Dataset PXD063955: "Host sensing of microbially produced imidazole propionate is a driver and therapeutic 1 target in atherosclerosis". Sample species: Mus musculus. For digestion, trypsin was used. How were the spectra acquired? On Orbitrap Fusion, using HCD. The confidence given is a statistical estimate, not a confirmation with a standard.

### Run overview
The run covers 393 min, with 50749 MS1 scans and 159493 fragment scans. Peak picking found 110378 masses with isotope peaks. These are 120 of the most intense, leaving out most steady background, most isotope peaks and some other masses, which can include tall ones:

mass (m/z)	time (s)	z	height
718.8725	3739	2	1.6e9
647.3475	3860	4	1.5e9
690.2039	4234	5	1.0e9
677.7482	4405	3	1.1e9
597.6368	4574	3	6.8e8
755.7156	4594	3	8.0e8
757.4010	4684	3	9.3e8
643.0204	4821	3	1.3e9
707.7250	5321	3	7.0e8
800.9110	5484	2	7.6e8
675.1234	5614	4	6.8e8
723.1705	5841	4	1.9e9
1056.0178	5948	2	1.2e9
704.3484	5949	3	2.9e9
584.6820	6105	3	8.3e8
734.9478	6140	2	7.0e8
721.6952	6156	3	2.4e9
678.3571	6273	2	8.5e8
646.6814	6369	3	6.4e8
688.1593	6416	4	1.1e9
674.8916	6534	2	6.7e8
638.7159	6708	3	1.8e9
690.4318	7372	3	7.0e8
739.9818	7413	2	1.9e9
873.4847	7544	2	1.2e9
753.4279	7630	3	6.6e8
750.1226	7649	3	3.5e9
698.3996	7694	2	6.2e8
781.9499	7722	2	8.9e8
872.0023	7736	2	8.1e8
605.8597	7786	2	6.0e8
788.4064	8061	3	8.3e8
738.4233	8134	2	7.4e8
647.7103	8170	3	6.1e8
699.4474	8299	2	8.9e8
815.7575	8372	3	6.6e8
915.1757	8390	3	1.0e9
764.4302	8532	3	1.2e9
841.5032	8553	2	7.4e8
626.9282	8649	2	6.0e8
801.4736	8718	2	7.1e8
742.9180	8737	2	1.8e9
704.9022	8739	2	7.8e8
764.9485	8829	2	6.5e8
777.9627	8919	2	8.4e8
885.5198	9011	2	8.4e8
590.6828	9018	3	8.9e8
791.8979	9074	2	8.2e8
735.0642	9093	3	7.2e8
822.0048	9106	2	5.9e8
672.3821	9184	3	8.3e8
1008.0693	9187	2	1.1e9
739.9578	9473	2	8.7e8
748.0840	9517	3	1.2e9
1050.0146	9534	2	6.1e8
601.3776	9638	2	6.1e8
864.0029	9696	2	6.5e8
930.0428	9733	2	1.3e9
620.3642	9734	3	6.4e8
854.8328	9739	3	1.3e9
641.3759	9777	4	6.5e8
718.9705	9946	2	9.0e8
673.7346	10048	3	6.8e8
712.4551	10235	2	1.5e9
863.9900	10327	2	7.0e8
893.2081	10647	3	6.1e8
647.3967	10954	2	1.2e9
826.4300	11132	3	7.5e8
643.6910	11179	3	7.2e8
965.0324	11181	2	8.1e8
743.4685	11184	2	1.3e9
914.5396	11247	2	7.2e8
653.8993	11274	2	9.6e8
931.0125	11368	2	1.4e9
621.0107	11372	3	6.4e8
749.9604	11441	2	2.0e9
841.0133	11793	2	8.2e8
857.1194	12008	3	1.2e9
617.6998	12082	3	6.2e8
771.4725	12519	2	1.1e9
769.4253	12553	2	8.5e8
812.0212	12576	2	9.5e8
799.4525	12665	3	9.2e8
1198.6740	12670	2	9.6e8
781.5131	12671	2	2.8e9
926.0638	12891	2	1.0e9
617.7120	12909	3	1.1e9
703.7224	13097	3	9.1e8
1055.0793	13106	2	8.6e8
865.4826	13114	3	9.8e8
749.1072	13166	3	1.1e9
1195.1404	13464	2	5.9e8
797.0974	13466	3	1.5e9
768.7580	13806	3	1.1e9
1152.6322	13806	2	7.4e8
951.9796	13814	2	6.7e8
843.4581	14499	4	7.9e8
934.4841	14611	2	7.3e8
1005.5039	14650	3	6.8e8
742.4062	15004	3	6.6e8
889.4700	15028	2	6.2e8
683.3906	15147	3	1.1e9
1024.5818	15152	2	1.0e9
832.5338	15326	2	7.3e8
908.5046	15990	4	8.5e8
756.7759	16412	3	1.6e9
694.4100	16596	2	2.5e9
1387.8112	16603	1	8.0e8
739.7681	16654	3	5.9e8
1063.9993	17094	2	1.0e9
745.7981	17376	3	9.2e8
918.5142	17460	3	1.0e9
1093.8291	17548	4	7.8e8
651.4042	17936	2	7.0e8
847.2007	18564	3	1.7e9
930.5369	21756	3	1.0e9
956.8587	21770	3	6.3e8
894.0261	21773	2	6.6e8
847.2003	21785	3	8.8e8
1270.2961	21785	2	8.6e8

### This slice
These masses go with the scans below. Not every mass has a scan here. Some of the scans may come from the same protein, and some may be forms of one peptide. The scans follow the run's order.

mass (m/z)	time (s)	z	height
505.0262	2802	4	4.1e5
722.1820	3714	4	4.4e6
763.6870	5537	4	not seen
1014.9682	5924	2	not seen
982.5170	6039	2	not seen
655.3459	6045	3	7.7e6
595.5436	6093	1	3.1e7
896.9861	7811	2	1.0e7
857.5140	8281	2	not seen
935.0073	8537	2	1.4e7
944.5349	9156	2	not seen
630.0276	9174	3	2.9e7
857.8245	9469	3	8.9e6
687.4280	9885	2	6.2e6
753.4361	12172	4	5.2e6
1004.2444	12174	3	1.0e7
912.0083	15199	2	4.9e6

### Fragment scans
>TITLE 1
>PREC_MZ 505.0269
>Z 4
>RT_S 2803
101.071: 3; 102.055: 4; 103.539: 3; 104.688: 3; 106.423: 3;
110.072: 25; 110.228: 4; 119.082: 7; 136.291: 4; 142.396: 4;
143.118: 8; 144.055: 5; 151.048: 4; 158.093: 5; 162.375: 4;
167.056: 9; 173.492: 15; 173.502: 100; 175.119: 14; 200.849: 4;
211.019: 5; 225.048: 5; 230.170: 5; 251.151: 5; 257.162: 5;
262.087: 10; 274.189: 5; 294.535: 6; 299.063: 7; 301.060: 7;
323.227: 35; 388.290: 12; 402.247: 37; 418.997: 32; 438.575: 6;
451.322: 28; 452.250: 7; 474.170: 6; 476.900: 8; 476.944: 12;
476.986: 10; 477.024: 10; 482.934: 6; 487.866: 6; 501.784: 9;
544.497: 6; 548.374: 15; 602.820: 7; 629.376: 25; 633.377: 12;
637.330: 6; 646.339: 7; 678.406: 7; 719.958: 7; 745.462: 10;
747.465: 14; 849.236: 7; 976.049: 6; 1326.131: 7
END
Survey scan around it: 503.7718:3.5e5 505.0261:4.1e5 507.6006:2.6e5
Ranking: {"[TMTpro]-SSLHSSVMASPGGLGAVR": "90%"}
Source protein: Anillin (Anln, Q8K298)
Peak annotations:
110.072: H immonium
158.093: y1-NH3+
175.119: y1+
257.162: y2-NH3+
274.189: y2+
402.247: y4+
452.250: b6++
501.784: b7++
602.820: b9++
629.376: y7+
637.330: b10-H2O++
646.339: b10++

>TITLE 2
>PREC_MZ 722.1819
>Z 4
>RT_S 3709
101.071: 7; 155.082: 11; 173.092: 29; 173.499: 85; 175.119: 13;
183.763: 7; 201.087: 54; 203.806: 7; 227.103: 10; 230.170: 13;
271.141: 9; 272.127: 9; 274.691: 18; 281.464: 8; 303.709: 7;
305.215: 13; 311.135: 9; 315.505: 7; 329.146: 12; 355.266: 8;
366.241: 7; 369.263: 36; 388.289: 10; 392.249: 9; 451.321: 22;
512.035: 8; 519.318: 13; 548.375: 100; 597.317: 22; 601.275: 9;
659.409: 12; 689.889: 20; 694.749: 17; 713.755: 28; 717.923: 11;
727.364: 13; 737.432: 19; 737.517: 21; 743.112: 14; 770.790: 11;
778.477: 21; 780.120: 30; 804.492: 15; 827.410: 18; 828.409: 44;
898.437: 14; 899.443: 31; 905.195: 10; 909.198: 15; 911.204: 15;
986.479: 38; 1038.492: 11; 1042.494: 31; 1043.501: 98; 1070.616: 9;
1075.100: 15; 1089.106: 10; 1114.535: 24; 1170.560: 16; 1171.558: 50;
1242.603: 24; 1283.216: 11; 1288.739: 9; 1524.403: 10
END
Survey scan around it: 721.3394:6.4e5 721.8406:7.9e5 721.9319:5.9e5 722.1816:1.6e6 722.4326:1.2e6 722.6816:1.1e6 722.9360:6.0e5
Ranking: {"[TMTpro]-K[TMTpro]PC[Carbamidomethyl]EK[TMTpro]PTLSQGAQPK[TMTpro]": "99%"}
Source protein: Anillin (Anln, Q8K298)
Peak annotations:
101.071: Q immonium
274.691: y2++
305.215: cleaved tag
369.263: b1++
451.321: y1+
519.318: b5+++
548.375: y2+
659.409: y3-NH3+
694.749: b10+++
713.755: b11+++
717.923: p-NH3++++
737.432: b12+++
737.517: b1+
778.477: b5++
780.120: b13+++
804.492: y5+
1075.100: y14++

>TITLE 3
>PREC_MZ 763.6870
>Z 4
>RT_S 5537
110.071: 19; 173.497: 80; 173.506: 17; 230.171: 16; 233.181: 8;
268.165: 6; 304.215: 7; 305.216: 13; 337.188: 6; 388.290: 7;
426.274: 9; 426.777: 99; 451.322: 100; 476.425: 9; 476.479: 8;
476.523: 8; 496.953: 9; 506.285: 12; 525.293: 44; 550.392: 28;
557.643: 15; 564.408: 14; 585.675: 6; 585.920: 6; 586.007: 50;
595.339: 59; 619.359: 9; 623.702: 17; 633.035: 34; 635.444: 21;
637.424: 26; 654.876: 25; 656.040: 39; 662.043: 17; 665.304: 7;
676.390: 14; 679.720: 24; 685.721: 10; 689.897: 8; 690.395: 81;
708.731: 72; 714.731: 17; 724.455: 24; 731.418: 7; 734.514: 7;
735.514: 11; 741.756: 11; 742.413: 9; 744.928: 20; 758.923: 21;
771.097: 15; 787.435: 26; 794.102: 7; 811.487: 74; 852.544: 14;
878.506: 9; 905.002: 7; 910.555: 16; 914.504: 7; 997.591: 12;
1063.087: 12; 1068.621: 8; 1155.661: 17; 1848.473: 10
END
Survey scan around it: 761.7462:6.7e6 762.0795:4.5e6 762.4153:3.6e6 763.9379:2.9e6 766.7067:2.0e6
Ranking: {"[TMTpro]-K[TMTpro]DPSSNAAHGPLLSASVSSSVK[TMTpro]": "99%"}
Source protein: Anillin (Anln, Q8K298)
Peak annotations:
110.071: H immonium
268.165: int(GPL)
305.216: cleaved tag
426.777: b2++
451.322: y1+
506.285: b9+++
525.293: b10+++
550.392: y2+
557.643: b11+++
595.339: b12+++
619.359: b6++
633.035: b13+++
637.424: y3+
654.876: b7++
662.043: b14+++
685.721: b15+++
690.395: b8++
714.731: b16+++
724.455: y4+
758.923: b9++
787.435: b10++
811.487: y5+
852.544: b2+
910.555: y6+
997.591: y7+
1063.087: b16-NH3++
1068.621: y8+
1155.661: y9+

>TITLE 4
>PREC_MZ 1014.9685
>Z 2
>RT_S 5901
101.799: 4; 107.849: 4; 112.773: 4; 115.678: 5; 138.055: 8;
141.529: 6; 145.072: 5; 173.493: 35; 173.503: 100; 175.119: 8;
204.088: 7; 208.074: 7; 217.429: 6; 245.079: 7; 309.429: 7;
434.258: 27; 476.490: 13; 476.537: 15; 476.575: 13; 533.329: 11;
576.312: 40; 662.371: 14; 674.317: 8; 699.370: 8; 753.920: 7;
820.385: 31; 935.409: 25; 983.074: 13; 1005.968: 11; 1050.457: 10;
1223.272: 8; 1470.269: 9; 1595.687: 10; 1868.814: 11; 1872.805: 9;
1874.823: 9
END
Ranking: {"[TMTpro]-EVEMSVDDEDINSSR": "99%"}
Source protein: Anillin (Anln, Q8K298)
Peak annotations:
175.119: y1+
434.258: b1+
533.329: b2+
576.312: y5+
662.371: b3+
674.317: y6-NH3+
820.385: y7+
935.409: y8+
1005.968: p-H2O++
1595.687: y14+

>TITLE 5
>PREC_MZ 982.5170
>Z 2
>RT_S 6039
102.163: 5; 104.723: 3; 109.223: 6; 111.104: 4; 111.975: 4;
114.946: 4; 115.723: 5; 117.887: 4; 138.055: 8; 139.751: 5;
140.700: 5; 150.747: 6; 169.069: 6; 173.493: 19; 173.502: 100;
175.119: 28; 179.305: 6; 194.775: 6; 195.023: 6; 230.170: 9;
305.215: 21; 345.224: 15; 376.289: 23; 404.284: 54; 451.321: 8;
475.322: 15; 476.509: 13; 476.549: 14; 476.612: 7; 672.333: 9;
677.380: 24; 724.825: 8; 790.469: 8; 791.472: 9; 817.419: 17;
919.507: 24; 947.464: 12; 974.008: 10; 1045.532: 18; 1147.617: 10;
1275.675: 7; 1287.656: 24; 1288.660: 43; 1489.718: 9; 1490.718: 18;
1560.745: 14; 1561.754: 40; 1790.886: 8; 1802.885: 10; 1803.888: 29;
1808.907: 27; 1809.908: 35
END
Ranking: {"[TMTpro]-VASDLEVEQNTEAVR": "99%"}
Source protein: Anillin (Anln, Q8K298)
Peak annotations:
175.119: y1+
305.215: cleaved tag
345.224: y3+
376.289: a1+
404.284: b1+
475.322: b2+
672.333: y6-NH3+
677.380: b4+
790.469: b5+
817.419: y7+
919.507: b6+
974.008: p-NH3++
1045.532: y9+
1147.617: b8+
1275.675: b9+
1287.656: y11+
1489.718: y13+
1560.745: y14+

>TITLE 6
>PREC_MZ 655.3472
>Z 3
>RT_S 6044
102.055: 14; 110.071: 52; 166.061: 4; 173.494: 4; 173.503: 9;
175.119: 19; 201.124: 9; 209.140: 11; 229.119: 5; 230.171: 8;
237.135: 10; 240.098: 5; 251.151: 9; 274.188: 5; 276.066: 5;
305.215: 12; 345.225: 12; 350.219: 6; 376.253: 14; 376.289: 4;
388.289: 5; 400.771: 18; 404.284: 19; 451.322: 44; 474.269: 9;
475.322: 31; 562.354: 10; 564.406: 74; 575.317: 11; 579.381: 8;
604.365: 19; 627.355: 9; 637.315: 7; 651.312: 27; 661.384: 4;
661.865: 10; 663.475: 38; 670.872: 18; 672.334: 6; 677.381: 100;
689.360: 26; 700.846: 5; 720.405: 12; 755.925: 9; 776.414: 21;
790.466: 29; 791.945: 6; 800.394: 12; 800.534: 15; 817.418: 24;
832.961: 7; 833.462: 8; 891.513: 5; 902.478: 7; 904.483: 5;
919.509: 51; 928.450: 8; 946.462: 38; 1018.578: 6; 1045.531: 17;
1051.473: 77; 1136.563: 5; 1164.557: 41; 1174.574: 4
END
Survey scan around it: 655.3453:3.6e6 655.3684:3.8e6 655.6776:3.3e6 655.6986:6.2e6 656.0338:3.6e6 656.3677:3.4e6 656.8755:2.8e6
The same neutral mass as scan 5, in a different charge state and at about the same time. Shared peaks include scan 5's b2+, b4+, b5+, b6+, y1+, y3+, y7+ and y9+.
Ranking: {"[TMTpro]-VASDLEVEQNTEAVR": "99%"}
Source protein: Anillin (Anln, Q8K298)
Peak annotations:
102.055: E immonium
175.119: y1+
274.188: y2+
305.215: cleaved tag
345.225: y3+
376.289: a1+
404.284: b1+
474.269: y4+
475.322: b2+
562.354: b3+
575.317: y5+
672.334: y6-NH3+
677.381: b4+
689.360: y6+
790.466: b5+
800.394: y7-NH3+
817.418: y7+
891.513: a6+
919.509: b6+
928.450: y8-H2O+
946.462: y8+
1018.578: b7+
1045.531: y9+
1174.574: y10+

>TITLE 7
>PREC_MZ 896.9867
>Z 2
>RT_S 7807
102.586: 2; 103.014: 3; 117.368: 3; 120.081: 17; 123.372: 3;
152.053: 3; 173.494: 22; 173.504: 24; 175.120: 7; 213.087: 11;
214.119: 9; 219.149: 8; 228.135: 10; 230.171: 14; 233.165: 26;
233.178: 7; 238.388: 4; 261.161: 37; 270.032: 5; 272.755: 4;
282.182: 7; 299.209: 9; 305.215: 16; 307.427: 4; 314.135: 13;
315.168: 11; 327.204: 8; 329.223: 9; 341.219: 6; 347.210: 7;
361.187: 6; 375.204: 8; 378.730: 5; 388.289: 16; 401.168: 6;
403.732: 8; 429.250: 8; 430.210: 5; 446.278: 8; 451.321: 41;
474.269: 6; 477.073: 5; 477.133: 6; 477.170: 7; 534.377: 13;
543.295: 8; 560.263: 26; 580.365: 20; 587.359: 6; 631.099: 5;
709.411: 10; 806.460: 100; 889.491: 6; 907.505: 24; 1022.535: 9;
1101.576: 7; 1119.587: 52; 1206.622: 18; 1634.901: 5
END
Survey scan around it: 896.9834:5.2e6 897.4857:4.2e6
Ranking: {"IFVGGLSPDTPEEK[TMTpro]": "99%"}
Source protein: Heterogeneous nuclear ribonucleoprotein D0 (Hnrnpd, Q60668)
Peak annotations:
120.081: F immonium
213.087: int(PD)
214.119: int(VGG)
228.135: int(GGL)
233.165: a2+
261.161: b2+
305.215: cleaved tag
314.135: int(PDT)
315.168: int(GGLS)
327.204: int(VGGL)
361.187: int(FVGG)
401.168: int(SPDT)
446.278: a5+
451.321: y1+
474.269: b5+
580.365: y2+
587.359: b6+
709.411: y3+
806.460: y4+
889.491: y5-H2O+
907.505: y5+
1022.535: y6+
1101.576: y7-H2O+
1119.587: y7+
1206.622: y8+

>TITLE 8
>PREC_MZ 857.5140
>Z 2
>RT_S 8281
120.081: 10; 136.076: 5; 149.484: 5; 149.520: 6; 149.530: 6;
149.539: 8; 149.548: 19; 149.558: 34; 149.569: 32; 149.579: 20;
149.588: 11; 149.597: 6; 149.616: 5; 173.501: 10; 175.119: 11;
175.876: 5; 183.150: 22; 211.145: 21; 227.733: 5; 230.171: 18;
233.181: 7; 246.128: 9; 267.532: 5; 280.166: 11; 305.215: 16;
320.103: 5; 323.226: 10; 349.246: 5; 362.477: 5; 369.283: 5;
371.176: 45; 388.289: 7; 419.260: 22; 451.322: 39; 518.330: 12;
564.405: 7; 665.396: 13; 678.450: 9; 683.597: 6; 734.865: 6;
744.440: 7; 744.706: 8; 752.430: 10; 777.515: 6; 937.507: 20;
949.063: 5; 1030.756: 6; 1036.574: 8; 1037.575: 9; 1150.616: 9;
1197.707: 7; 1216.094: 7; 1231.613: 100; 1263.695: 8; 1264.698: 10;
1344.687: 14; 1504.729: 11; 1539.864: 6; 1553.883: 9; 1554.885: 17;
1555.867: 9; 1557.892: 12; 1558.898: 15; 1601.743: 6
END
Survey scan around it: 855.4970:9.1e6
Ranking: {"[TMTpro]-NVFSGQVNIK[TMTpro]": "99%"}
Source protein: Anillin (Anln, Q8K298)
Peak annotations:
120.081: F immonium
305.215: cleaved tag
419.260: b1+
451.322: y1+
518.330: b2+
564.405: y2+
665.396: b3+
678.450: y3+
752.430: b4+
777.515: y4+
937.507: b6+
1036.574: b7+
1037.575: b7+ isotope
1150.616: b8+
1263.695: b9+
1264.698: b9+ isotope

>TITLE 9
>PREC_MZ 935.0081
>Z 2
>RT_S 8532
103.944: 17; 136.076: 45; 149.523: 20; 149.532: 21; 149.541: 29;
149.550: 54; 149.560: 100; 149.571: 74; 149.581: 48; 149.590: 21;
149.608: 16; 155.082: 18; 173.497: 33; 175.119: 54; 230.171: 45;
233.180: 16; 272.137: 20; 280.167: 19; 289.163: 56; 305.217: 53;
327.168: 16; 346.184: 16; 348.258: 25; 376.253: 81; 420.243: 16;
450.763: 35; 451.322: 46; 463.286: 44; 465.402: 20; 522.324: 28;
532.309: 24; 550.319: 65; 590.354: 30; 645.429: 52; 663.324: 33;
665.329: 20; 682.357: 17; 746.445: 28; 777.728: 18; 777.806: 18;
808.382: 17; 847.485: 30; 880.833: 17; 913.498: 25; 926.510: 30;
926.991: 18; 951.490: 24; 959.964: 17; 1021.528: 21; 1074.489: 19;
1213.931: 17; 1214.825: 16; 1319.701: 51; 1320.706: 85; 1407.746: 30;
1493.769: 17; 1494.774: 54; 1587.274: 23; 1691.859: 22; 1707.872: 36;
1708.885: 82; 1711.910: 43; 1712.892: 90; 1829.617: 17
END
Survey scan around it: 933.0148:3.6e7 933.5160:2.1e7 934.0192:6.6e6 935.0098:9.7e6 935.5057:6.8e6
Ranking: {"[TMTpro]-ASSPVTAATFITENR": "99%"}
Source protein: Anillin (Anln, Q8K298)
Peak annotations:
175.119: y1+
272.137: y2-NH3+
289.163: y2+
305.217: cleaved tag
348.258: a1+
376.253: b1+
463.286: b2+
522.324: a3+
532.309: b3-H2O+
550.319: b3+
746.445: b5+
847.485: b6+
951.490: y8+
1319.701: y12+
1493.769: y14+

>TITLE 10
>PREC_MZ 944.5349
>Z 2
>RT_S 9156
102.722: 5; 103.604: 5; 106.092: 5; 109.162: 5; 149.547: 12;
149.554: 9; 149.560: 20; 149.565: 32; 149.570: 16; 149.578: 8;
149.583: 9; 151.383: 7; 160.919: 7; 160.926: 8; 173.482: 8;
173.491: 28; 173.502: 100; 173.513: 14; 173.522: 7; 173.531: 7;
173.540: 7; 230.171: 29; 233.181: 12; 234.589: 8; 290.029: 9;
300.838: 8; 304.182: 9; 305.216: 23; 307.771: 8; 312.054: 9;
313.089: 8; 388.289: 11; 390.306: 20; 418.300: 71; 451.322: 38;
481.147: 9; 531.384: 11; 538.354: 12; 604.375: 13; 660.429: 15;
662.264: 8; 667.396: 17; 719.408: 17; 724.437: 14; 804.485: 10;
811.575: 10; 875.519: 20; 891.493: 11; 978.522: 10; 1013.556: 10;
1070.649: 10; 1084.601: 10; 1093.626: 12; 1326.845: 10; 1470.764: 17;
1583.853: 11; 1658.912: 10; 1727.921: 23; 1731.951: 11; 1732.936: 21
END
Ranking: {"[TMTpro]-LLSAWMTGWSK[TMTpro]": "99%"}
Source protein: Predicted gene, EG545963 (EG545963, Q3UWF3)
Peak annotations:
305.216: cleaved tag
390.306: a1+
418.300: b1+
451.322: y1+
531.384: b2+
538.354: y2+
724.437: y3+
875.519: b5+
1013.556: y6+
1470.764: y10+

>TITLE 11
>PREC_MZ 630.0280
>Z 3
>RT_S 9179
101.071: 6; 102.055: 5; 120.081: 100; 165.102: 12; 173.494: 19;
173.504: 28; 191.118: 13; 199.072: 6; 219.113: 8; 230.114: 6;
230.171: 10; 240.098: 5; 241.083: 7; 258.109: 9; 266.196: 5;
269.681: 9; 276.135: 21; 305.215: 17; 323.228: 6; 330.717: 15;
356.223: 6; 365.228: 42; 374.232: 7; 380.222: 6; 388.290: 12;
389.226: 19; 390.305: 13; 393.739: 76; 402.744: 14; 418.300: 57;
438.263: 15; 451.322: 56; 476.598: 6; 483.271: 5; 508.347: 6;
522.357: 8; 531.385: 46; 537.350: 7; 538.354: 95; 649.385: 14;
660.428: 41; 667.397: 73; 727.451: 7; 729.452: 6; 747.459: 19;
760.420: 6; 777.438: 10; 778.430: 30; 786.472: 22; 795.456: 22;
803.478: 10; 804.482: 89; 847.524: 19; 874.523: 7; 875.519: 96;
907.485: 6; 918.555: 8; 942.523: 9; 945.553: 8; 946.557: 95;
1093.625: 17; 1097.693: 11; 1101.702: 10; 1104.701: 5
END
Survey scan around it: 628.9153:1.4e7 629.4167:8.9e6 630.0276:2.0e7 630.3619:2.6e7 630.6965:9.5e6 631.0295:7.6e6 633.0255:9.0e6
Same neutral mass as scan 10, at another charge and at about the same time. The peaks in common include scan 10's b1+, b2+, y1+ and y2+.
Ranking: {"[TMTpro]-LLSAWMTGWSK[TMTpro]": "95%"}
Source protein: Predicted gene, EG545963 (EG545963, Q3UWF3)
Peak annotations:
269.681: y2++
305.215: cleaved tag
390.305: a1+
418.300: b1+
451.322: y1+
531.385: b2+
538.354: y2+

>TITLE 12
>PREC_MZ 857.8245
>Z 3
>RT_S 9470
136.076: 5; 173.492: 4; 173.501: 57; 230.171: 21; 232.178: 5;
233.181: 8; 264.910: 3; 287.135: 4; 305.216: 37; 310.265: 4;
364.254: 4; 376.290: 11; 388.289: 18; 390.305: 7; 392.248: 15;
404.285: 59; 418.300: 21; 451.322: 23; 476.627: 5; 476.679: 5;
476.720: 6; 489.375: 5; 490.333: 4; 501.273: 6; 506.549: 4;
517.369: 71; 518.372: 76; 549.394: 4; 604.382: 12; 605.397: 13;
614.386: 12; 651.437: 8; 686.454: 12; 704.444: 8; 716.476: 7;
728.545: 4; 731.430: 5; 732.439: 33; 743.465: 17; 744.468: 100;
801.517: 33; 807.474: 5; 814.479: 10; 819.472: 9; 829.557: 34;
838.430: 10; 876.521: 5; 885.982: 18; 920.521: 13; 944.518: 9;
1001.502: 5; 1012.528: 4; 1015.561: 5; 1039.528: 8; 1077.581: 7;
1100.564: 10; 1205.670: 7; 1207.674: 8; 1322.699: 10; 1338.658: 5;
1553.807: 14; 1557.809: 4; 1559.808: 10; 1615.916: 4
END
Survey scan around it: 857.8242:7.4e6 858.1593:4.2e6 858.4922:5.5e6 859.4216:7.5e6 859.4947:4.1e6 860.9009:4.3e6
Ranking: {"[TMTpro]-LWQPDAC[Carbamidomethyl]YK[TMTpro]PVGK[TMTpro]P": "99%"}
Source protein: Anillin (Anln, Q8K298)
Peak annotations:
136.076: Y immonium
305.216: cleaved tag
390.305: a1+
418.300: b1+
604.382: b2+
605.397: y3+
686.454: y4-H2O+
704.444: a3+
732.439: b3+
801.517: y5+
814.479: y9++
885.982: b9++
920.521: y11++
944.518: b5+
1015.561: b6+
1039.528: int(PDAC[Carbamidomethyl]YK[TMTpro])
1077.581: y13++
1338.658: b8+

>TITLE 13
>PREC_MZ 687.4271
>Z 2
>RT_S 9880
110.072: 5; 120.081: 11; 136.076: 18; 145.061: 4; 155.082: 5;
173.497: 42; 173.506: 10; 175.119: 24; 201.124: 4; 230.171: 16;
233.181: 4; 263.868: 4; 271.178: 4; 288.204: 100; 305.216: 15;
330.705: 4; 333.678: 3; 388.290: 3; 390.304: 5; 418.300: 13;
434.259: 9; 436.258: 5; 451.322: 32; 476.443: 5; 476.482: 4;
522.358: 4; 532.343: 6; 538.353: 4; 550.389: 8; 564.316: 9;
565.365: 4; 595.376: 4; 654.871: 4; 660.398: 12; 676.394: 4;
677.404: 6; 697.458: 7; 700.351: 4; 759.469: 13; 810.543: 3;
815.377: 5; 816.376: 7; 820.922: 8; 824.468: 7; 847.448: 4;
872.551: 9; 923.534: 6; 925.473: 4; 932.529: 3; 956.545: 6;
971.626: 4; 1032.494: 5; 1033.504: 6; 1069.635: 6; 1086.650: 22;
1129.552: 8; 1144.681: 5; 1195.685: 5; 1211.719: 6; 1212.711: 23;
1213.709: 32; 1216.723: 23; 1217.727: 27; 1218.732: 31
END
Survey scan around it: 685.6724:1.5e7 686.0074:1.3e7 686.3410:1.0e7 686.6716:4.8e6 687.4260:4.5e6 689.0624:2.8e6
Ranking: {"[TMTpro]-LNQVIVDIR": "99%"}
Source protein: Anillin (Anln, Q8K298)
Peak annotations:
175.119: y1+
271.178: y2-NH3+
288.204: y2+
305.216: cleaved tag
390.304: a1+
418.300: b1+
532.343: b2+
660.398: b3+
759.469: b4+
872.551: b5+
956.545: y8+
971.626: b6+
1069.635: b7-NH3+
1086.650: b7+

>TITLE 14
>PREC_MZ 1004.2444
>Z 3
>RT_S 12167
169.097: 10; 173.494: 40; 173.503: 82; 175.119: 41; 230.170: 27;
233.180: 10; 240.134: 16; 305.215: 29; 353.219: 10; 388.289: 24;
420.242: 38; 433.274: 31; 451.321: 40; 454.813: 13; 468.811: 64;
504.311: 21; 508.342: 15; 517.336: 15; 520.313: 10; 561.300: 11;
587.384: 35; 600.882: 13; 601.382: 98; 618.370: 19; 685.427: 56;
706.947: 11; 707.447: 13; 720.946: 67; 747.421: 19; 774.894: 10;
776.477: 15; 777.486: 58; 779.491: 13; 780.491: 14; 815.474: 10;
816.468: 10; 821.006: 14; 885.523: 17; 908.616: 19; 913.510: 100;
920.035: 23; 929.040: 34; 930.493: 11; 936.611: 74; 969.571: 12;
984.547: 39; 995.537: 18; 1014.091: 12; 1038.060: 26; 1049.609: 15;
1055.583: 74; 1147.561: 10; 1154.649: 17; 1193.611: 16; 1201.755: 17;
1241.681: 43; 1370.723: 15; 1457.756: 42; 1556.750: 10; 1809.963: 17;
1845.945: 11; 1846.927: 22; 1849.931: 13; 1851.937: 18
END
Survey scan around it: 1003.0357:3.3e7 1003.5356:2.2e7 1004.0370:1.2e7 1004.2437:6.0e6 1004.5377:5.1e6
Ranking: {"[TMTpro]-QAK[TMTpro]PPAPAAISESVAAPAALLSADR": "99%"}
Source protein: Anillin (Anln, Q8K298)
Peak annotations:
169.097: int(PA)
175.119: y1+
240.134: int(APA)
305.215: cleaved tag
353.219: int(PAAI)
433.274: b1+
468.811: b3++
504.311: b2+
517.336: b4++
561.300: y5+
601.382: b6++
685.427: b8++
720.946: b9++
777.486: b10++
821.006: b11++
885.523: b12++
908.616: a3+
913.510: y9+
920.035: b13-H2O++
929.040: b13++
936.611: b3+
969.571: b14-H2O++
984.547: y10+
1014.091: b15++
1038.060: y22++
1049.609: b16++
1055.583: y11+
1154.649: y12+
1201.755: b6+
1241.681: y13+
1370.723: y14+
1457.756: y15+
1809.963: y19+

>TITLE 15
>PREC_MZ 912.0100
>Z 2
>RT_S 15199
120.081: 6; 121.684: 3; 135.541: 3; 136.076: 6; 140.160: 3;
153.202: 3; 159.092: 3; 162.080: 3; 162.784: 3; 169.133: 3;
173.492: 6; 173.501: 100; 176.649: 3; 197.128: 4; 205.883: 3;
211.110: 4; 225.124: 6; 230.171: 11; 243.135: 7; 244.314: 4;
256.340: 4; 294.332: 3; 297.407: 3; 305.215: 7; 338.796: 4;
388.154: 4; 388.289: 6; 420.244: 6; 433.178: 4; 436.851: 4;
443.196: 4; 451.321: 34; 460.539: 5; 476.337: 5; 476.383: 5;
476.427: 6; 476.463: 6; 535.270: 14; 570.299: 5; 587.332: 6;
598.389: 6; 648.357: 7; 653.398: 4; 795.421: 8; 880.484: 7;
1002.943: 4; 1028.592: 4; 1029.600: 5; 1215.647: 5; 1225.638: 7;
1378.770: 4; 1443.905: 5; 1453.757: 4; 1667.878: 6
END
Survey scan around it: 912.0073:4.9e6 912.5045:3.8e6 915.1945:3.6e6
Ranking: {"[TMTpro]-DDLFTSEIFK[TMTpro]": "99%"}
Source protein: tRNA (uracil-5-)-methyltransferase homolog A (Trmt2a, Q8BNV1)
Peak annotations:
120.081: F immonium
305.215: cleaved tag
420.244: b1+
451.321: y1+
535.270: b2+
598.389: y2+
648.357: b3+
795.421: b4+
1028.592: y6+
1029.600: y6+ isotope
1225.638: b8+

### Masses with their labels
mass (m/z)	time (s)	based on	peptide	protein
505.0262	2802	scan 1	[TMTpro]-SSLHSSVMASPGGLGAVR	Anln
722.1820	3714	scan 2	[TMTpro]-K[TMTpro]PC[Carbamidomethyl]EK[TMTpro]PTLSQGAQPK[TMTpro]	Anln
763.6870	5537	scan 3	[TMTpro]-K[TMTpro]DPSSNAAHGPLLSASVSSSVK[TMTpro]	Anln
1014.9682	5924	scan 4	[TMTpro]-EVEMSVDDEDINSSR	Anln
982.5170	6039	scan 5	[TMTpro]-VASDLEVEQNTEAVR	Anln
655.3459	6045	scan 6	[TMTpro]-VASDLEVEQNTEAVR	Anln
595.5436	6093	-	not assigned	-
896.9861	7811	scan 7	IFVGGLSPDTPEEK[TMTpro]	Hnrnpd
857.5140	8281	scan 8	[TMTpro]-NVFSGQVNIK[TMTpro]	Anln
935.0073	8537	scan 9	[TMTpro]-ASSPVTAATFITENR	Anln
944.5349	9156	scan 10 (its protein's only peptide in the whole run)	[TMTpro]-LLSAWMTGWSK[TMTpro]	Predicted gene, EG545963 (Q3UWF3) (rests on one peptide)
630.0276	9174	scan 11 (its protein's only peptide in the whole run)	[TMTpro]-LLSAWMTGWSK[TMTpro]	Predicted gene, EG545963 (Q3UWF3) (rests on one peptide)
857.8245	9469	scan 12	[TMTpro]-LWQPDAC[Carbamidomethyl]YK[TMTpro]PVGK[TMTpro]P	Anln
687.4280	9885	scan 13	[TMTpro]-LNQVIVDIR	Anln
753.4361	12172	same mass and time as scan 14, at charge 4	[TMTpro]-QAK[TMTpro]PPAPAAISESVAAPAALLSADR	Anln
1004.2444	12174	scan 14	[TMTpro]-QAK[TMTpro]PPAPAAISESVAAPAALLSADR	Anln
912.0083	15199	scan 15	[TMTpro]-DDLFTSEIFK[TMTpro]	Trmt2a

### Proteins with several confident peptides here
- Scans 1, 2, 3, 4, 5, 6, 8, 9, 12, 13 and 14: 10 peptides of Anillin (Anln, Q8K298). These scans cover residues 103-127, 269-305, 326-340, 529-558, 703-712, 915-932 and 1099-1121 of its 1121 residues.